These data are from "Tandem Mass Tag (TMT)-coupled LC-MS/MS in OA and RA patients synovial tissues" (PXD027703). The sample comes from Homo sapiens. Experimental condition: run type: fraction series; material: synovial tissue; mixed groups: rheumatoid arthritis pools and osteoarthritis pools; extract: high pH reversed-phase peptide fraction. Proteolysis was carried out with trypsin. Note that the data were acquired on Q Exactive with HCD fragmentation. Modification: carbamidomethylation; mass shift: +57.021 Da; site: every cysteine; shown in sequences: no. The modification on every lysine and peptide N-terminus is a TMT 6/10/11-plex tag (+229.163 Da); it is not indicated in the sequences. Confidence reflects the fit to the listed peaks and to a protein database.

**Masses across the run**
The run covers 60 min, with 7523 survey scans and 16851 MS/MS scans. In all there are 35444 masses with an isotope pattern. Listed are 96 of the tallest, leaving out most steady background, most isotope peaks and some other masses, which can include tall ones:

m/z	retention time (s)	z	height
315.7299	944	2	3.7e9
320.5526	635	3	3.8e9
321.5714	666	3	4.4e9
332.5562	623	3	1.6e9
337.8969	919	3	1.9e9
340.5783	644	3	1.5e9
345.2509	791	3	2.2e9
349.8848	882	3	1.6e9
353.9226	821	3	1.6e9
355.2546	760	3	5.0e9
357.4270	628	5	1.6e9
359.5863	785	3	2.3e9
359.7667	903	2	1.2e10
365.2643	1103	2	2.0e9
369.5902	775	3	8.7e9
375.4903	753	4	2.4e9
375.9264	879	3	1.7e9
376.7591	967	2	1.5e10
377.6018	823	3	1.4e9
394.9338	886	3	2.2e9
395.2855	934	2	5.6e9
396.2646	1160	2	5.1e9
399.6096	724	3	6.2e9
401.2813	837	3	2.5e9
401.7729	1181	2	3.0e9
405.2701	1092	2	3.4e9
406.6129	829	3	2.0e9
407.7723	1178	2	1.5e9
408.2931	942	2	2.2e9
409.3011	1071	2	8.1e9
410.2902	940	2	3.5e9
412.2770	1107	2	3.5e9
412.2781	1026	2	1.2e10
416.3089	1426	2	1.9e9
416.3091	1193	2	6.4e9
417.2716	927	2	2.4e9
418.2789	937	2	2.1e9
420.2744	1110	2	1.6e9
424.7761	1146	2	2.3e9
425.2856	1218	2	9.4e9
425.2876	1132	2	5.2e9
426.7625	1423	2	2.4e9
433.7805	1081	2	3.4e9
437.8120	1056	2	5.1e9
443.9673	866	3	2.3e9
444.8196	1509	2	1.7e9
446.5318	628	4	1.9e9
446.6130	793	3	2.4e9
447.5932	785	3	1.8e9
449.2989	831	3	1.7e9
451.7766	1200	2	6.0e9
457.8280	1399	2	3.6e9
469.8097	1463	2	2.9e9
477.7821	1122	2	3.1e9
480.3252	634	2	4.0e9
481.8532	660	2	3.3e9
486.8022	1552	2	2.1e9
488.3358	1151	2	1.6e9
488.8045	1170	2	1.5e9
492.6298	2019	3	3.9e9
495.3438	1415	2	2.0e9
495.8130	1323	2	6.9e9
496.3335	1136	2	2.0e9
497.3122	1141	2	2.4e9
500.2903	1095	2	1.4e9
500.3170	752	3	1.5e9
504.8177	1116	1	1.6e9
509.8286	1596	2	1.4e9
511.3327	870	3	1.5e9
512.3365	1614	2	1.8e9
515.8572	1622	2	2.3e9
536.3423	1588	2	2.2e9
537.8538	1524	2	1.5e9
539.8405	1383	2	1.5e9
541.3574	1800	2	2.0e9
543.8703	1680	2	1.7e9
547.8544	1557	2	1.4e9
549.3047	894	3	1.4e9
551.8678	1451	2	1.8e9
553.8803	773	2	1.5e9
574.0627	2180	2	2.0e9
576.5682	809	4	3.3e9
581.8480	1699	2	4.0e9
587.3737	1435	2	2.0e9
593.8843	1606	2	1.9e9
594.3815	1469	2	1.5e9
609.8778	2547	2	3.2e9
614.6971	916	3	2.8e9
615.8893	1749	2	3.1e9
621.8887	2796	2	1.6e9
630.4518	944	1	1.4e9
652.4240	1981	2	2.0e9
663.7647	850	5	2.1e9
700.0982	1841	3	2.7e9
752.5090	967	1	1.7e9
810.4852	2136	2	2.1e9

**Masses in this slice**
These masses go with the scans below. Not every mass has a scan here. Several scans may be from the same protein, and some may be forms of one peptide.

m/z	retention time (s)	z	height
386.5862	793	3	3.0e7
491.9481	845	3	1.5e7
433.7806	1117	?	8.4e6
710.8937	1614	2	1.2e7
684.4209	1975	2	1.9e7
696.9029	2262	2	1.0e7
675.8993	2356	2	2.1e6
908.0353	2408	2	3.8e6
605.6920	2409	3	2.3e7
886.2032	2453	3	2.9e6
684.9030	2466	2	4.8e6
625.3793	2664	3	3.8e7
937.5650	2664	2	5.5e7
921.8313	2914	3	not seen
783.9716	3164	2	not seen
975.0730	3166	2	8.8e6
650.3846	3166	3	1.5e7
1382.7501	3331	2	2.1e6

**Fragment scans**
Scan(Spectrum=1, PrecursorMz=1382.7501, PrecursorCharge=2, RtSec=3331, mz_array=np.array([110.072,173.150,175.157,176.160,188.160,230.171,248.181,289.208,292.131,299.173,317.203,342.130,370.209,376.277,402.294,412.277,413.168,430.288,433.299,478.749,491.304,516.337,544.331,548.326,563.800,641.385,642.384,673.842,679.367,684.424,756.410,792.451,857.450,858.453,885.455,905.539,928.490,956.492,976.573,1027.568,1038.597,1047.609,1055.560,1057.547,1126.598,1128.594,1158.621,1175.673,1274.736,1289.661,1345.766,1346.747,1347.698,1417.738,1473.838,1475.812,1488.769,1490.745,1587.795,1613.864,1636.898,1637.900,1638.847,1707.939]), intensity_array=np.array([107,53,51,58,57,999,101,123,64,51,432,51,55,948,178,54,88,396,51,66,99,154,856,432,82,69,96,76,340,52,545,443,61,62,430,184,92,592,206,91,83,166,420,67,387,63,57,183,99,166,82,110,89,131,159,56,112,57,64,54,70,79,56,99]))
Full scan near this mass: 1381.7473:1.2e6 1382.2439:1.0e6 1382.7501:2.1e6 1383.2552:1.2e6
Sequence: SINPDEAVAYGAAVQAAVLM[Oxidation]GDK [90%]
Peak assignments: 376.277 is y1 | 491.304 is y2 | 548.326 is y3 | 1475.812 is y13 | 317.203 is b1 | 430.288 is b2 | 544.331 is b3 | 641.385 is b4 | 756.410 is b5 | 885.455 is b6 | 956.492 is b7 | 1055.560 is b8 | 1126.598 is b9 | 1289.661 is b10 | 1488.769 is b13 | 412.277 is b2-H2O | 289.208 is a1 | 402.294 is a2 | 516.337 is a3 | 928.490 is a7 | 1027.568 is a8 | 292.131 is int(AYG) | 299.173 is int(AVQ) | 342.130 is int(PDE) | 370.209 is int(AAVQ) | 413.168 is int(PDEA) | 230.171 is cleaved tag

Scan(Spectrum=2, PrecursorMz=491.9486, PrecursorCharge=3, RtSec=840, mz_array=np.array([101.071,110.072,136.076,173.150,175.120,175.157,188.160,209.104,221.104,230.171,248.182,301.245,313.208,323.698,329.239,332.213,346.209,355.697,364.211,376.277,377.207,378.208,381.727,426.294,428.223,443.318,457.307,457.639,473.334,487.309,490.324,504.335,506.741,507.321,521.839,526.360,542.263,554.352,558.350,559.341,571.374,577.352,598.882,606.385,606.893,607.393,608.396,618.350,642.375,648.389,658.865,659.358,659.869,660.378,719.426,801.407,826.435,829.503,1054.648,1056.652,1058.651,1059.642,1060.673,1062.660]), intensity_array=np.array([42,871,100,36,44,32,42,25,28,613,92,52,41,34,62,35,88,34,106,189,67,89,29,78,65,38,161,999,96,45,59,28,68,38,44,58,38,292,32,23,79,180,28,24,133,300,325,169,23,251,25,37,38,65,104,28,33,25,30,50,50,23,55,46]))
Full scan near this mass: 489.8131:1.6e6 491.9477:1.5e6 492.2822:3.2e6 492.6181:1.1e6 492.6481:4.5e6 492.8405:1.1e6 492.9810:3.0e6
Sequence: M[Oxidation]LQHAASNK [99%]
Peak assignments: 376.277 is y1 | 490.324 is y2 | 577.352 is y3 | 648.389 is y4 | 719.426 is y5 | 377.207 is b1 | 618.350 is b3 | 378.208 is b4++ | 559.341 is y3-H2O | 426.294 is b2-CH4SO | 554.352 is b3-CH4SO | 101.071 is immonium Q | 110.072 is immonium H | 230.171 is cleaved tag

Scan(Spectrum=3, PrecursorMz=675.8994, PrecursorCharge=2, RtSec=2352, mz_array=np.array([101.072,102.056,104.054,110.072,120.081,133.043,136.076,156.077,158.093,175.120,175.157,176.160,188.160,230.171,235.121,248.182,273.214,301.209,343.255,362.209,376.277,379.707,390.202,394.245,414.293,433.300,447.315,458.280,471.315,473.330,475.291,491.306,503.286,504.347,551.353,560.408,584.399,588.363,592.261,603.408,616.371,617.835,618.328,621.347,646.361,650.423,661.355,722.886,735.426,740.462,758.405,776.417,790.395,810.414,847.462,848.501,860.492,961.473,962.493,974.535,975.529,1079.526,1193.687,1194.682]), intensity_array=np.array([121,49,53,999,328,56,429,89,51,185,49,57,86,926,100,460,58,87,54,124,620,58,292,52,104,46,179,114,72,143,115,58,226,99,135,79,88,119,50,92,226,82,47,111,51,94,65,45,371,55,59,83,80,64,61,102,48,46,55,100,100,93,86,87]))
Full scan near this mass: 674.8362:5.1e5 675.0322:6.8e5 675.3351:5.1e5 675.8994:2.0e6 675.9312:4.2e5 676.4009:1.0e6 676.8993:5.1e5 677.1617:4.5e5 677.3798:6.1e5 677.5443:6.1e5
Sequence: CILPFDK [95%]
Peak assignments: 376.277 is y1 | 491.306 is y2 | 735.426 is y4 | 390.202 is b1 | 503.286 is b2 | 616.371 is b3 | 860.492 is b5 | 975.529 is b6 | 621.347 is y3-NH3 | 362.209 is a1 | 475.291 is a2 | 120.081 is immonium F | 133.043 is immonium C(cam) | 230.171 is cleaved tag

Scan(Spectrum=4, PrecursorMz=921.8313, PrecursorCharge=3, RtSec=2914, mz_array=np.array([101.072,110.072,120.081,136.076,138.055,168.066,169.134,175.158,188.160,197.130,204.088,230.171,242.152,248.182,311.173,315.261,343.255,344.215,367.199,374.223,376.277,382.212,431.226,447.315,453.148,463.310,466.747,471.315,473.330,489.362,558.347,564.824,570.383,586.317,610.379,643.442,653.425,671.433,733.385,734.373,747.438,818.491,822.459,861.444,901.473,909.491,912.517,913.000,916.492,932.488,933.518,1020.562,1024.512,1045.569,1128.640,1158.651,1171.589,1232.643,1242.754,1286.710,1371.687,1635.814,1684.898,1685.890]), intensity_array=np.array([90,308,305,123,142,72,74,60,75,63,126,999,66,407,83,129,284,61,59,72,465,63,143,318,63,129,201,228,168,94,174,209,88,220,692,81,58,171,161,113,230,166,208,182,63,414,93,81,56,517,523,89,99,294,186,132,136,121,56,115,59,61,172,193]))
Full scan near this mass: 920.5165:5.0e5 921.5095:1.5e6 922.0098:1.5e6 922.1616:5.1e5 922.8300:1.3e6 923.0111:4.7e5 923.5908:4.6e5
Sequence: NNQFQALLQYADPVNAHYAK [99%]
Peak assignments: 376.277 is y1 | 447.315 is y2 | 610.379 is y3 | 747.438 is y4 | 374.223 is y4++ | 1128.640 is y8 | 564.824 is y8++ | 344.215 is b1 | 586.317 is b3 | 733.385 is b4 | 861.444 is b5 | 932.488 is b6 | 1045.569 is b7 | 1158.651 is b8 | 1286.710 is b9 | 169.134 is int(PV-CO) | 197.130 is int(PV) | 242.152 is int(LQ) | 311.173 is int(PVN) | 382.212 is int(PVNA) | 101.072 is immonium Q | 110.072 is immonium H | 120.081 is immonium F | 136.076 is immonium Y | 230.171 is cleaved tag

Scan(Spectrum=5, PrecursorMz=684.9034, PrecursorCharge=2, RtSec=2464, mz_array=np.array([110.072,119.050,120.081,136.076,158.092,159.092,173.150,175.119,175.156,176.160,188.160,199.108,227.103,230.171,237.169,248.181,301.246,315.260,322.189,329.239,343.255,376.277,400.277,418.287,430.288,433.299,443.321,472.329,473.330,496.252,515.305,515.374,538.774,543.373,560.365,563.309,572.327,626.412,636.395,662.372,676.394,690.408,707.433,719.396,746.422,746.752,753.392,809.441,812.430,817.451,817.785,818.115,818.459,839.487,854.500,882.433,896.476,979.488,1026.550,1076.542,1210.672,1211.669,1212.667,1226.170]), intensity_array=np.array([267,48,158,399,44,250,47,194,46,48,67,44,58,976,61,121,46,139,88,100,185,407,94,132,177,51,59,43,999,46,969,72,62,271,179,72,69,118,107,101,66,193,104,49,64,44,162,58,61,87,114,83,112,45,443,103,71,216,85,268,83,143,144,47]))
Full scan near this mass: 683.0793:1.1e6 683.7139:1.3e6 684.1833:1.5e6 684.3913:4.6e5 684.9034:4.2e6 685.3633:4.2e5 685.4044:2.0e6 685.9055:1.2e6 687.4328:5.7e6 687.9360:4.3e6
Sequence: LGN[Deamidated]FFSPK [99%]
Peak assignments: 376.277 is y1 | 473.330 is y2 | 560.365 is y3 | 707.433 is y4 | 854.500 is y5 | 1026.550 is y7 | 343.255 is b1 | 400.277 is b2 | 515.305 is b3 | 662.372 is b4 | 809.441 is b5 | 896.476 is b6 | 690.408 is y4-NH3 | 315.260 is a1 | 676.394 is prec-NH3++ | 120.081 is immonium F | 230.171 is cleaved tag

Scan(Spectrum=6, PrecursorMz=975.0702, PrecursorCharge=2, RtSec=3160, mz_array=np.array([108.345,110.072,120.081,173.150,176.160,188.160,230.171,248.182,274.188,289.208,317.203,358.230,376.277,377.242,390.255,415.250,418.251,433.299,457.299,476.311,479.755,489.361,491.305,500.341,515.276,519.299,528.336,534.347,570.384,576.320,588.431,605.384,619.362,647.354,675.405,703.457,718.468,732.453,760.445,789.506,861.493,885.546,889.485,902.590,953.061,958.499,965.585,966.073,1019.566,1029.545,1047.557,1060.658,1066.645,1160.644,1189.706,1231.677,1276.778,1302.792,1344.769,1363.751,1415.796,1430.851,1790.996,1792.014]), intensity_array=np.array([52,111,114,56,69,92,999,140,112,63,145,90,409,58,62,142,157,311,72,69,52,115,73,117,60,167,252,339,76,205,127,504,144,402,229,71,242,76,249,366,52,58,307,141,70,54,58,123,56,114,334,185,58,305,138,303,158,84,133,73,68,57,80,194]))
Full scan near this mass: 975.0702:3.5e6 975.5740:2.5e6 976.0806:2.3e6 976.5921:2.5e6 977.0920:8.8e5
Sequence: STTGALESAIAIATGK [99%]
Peak assignments: 376.277 is y1 | 433.299 is y2 | 534.347 is y3 | 605.384 is y4 | 718.468 is y5 | 789.506 is y6 | 902.590 is y7 | 1060.658 is y9 | 1189.706 is y10 | 1302.792 is y11 | 1430.851 is y13 | 317.203 is b1 | 418.251 is b2 | 519.299 is b3 | 576.320 is b4 | 647.354 is b5 | 760.445 is b6 | 889.485 is b7 | 1047.557 is b9 | 1160.644 is b10 | 1231.677 is b11 | 1344.769 is b12 | 1415.796 is b13 | 958.499 is b8-H2O | 1029.545 is b9-H2O | 289.208 is a1 | 390.255 is a2 | 491.305 is a3 | 619.362 is a5 | 861.493 is a7 | 1019.566 is a9 | 966.073 is prec-H2O++ | 230.171 is cleaved tag

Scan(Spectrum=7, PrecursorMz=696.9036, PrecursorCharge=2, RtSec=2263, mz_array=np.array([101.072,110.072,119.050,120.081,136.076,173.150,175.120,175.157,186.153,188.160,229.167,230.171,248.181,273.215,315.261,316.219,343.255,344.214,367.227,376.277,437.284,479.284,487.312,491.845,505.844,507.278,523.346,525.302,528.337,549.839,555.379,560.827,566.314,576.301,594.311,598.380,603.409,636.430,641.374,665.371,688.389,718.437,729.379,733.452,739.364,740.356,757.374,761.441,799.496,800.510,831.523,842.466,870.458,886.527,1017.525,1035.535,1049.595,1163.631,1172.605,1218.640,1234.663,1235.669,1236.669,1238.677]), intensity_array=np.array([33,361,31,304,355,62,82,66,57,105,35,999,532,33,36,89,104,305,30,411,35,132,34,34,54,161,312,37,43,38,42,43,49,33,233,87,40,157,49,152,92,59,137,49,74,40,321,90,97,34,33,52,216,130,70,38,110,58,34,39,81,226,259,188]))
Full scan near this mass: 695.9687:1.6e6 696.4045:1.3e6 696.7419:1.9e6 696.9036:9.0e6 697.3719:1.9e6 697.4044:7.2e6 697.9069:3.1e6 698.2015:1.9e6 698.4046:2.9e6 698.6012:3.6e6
Sequence: NYSYIFK [99%]
Peak assignments: 376.277 is y1 | 523.346 is y2 | 636.430 is y3 | 799.496 is y4 | 886.527 is y5 | 1049.595 is y6 | 525.302 is y6++ | 344.214 is b1 | 507.278 is b2 | 594.311 is b3 | 757.374 is b4 | 870.458 is b5 | 1017.525 is b6 | 576.301 is b3-H2O | 739.364 is b4-H2O | 316.219 is a1 | 479.284 is a2 | 566.314 is a3 | 729.379 is a4 | 842.466 is a5 | 688.389 is prec-NH3++ | 120.081 is immonium F | 136.076 is immonium Y | 230.171 is cleaved tag

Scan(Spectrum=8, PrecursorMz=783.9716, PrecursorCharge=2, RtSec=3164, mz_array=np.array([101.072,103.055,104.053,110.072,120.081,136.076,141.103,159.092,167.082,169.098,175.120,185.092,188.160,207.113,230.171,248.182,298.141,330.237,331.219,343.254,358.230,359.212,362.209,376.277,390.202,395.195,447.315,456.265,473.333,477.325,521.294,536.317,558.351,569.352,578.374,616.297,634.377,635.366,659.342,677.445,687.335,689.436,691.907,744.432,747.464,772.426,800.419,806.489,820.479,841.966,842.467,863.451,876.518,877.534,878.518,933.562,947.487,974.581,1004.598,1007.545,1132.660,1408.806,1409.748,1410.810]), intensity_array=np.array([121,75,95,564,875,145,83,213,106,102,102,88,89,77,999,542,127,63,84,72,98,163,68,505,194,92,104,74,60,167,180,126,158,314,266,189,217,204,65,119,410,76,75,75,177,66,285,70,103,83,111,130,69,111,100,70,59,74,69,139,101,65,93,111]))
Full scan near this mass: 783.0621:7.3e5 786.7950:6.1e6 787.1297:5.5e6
Sequence: GAYLLMELAK [99%]
Peak assignments: 376.277 is y1 | 447.315 is y2 | 689.436 is y4 | 820.479 is y5 | 933.562 is y6 | 358.230 is b2 | 521.294 is b3 | 634.377 is b4 | 747.464 is b5 | 1007.545 is b7 | 330.237 is a2 | 104.053 is immonium M | 136.076 is immonium Y | 230.171 is cleaved tag

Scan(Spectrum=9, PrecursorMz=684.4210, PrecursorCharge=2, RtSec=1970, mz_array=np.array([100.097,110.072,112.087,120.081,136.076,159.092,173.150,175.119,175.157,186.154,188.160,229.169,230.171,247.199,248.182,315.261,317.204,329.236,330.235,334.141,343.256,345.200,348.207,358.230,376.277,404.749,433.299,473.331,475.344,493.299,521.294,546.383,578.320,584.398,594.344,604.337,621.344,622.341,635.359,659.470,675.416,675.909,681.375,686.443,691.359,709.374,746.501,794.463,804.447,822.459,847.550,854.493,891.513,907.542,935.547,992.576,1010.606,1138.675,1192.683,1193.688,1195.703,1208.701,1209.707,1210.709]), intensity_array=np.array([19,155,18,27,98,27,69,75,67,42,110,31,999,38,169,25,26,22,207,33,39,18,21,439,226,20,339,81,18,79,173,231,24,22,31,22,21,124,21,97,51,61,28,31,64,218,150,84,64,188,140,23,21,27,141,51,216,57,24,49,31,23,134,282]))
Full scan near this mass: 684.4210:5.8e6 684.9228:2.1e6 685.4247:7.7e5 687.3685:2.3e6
Sequence: QYTSLLGK [99%]
Peak assignments: 376.277 is y1 | 433.299 is y2 | 546.383 is y3 | 659.470 is y4 | 330.235 is y4++ | 746.501 is y5 | 847.550 is y6 | 1010.606 is y7 | 358.230 is b1 | 521.294 is b2 | 622.341 is b3 | 709.374 is b4 | 822.459 is b5 | 935.547 is b6 | 604.337 is b3-H2O | 691.359 is b4-H2O | 804.447 is b5-H2O | 493.299 is a2 | 594.344 is a3 | 681.375 is a4 | 794.463 is a5 | 675.416 is prec-H2O++ | 675.909 is prec-NH3++ | 136.076 is immonium Y | 230.171 is cleaved tag

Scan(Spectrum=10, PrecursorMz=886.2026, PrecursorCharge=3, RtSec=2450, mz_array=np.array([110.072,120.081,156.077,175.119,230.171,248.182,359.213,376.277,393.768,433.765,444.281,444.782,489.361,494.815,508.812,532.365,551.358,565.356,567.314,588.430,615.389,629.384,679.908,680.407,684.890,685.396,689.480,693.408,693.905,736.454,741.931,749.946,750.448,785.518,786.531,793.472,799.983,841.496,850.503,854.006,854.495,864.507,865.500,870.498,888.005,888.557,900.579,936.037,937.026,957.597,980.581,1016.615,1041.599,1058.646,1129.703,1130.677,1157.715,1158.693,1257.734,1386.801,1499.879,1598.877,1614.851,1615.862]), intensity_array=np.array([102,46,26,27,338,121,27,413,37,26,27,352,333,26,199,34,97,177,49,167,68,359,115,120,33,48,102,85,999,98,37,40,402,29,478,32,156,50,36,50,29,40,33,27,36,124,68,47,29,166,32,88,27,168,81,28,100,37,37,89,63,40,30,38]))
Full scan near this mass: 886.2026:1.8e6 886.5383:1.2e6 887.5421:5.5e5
Sequence: SKVDQIQEIVTGNPTVIK [99%]
Peak assignments: 376.277 is y1 | 489.361 is y2 | 588.430 is y3 | 689.480 is y4 | 786.531 is y5 | 393.768 is y5++ | 900.579 is y6 | 957.597 is y7 | 1058.646 is y8 | 1157.715 is y9 | 888.557 is b4 | 444.782 is b4++ | 1016.615 is b5 | 508.812 is b5++ | 1129.703 is b6 | 565.356 is b6++ | 629.384 is b7++ | 1386.801 is b8 | 693.905 is b8++ | 1499.879 is b9 | 750.448 is b9++ | 799.983 is b10++ | 850.503 is b11++ | 936.037 is b13++ | 685.396 is b8-NH3++ | 741.931 is b9-NH3++ | 841.496 is b11-H2O++ | 870.498 is b12-NH3++ | 230.171 is cleaved tag

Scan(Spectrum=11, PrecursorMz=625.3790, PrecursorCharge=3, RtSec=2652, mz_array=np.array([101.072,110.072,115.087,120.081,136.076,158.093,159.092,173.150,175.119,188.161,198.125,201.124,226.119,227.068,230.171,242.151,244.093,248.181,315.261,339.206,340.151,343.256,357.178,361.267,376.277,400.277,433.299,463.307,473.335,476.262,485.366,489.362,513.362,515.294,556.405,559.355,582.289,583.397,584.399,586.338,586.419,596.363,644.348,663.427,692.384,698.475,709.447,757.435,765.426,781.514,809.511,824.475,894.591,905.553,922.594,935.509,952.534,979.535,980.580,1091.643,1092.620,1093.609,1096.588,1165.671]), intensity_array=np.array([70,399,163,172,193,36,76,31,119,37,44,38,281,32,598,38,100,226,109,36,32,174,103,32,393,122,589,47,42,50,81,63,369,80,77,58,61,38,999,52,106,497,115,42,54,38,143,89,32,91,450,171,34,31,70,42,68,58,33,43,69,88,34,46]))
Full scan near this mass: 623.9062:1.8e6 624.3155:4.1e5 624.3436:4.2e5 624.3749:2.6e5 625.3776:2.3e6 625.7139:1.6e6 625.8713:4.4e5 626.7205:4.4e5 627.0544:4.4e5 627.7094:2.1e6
Sequence: LGLAPQIQDLYGK [99%]
Peak assignments: 376.277 is y1 | 433.299 is y2 | 596.363 is y3 | 709.447 is y4 | 824.475 is y5 | 952.534 is y6 | 343.256 is b1 | 400.277 is b2 | 513.362 is b3 | 584.399 is b4 | 809.511 is b6 | 922.594 is b7 | 935.509 is y6-NH3 | 757.435 is y12-H2O++ | 315.261 is a1 | 485.366 is a3 | 556.405 is a4 | 781.514 is a6 | 198.125 is int(PQ-CO) | 226.119 is int(PQ) | 242.151 is int(QI) | 244.093 is int(QD) | 339.206 is int(PQI) | 357.178 is int(IQD) | 582.289 is int(PQIQD) | 101.072 is immonium Q | 136.076 is immonium Y | 230.171 is cleaved tag

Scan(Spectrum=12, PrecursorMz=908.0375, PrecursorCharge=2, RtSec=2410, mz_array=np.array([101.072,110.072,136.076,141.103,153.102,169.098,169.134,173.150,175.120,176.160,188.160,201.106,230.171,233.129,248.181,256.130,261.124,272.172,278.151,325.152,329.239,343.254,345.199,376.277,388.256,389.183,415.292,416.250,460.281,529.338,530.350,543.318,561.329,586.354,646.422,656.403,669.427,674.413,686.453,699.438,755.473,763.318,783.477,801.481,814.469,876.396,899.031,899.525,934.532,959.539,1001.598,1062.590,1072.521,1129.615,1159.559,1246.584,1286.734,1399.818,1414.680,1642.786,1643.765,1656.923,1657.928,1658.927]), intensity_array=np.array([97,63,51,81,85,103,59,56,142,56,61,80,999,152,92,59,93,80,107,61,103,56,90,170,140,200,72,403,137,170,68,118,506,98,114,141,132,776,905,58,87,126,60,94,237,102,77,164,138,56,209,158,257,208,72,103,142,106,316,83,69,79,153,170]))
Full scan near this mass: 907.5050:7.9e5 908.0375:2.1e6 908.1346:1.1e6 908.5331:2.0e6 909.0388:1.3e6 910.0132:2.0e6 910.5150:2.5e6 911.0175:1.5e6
Sequence: WIGLDLSN[Deamidated]GKPR [99%]
Peak assignments: 175.120 is y1 | 272.172 is y2 | 686.453 is y4 | 801.481 is y5 | 1001.598 is y7 | 1286.734 is y10 | 1399.818 is y11 | 416.250 is b1 | 529.338 is b2 | 586.354 is b3 | 699.438 is b4 | 814.469 is b5 | 1129.615 is b8 | 669.427 is y4-NH3 | 388.256 is a1 | 899.031 is prec-H2O++ | 899.525 is prec-NH3++ | 230.171 is cleaved tag

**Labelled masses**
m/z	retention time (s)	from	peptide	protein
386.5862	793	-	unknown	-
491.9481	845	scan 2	M[Oxidation]LQHAASNK	IQGAP1
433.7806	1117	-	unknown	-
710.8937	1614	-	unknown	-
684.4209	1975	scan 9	QYTSLLGK	DIABLO
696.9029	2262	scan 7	NYSYIFK	RAB14
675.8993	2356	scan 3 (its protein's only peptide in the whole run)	CILPFDK	SLIRP (rests on one peptide)
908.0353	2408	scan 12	WIGLDLSN[Deamidated]GKPR	TCP1
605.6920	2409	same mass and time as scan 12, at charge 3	WIGLDLSN[Deamidated]GKPR	TCP1
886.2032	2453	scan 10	SKVDQIQEIVTGNPTVIK	IQGAP1
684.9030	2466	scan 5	LGN[Deamidated]FFSPK	IQGAP1
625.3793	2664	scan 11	LGLAPQIQDLYGK	IQGAP1
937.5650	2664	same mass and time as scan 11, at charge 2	LGLAPQIQDLYGK	IQGAP1
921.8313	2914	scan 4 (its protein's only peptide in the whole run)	NNQFQALLQYADPVNAHYAK	PTBP3 (rests on one peptide)
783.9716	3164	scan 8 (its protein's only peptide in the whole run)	GAYLLMELAK	MGLL (rests on one peptide)
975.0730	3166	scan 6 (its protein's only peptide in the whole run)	STTGALESAIAIATGK	CTSH (rests on one peptide)
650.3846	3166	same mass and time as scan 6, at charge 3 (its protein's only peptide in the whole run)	STTGALESAIAIATGK	CTSH (rests on one peptide)
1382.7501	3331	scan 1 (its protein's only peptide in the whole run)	SINPDEAVAYGAAVQAAVLM[Oxidation]GDK	HSPA6 (rests on one peptide)

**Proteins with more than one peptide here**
- Scans 2, 5, 10 and 11: 4 peptides of Ras GTPase-activating-like protein IQGAP1 (IQGAP1, P46940). These scans cover residues 81-88, 162-174, 1036-1053 and 1231-1239 of its 1657 residues.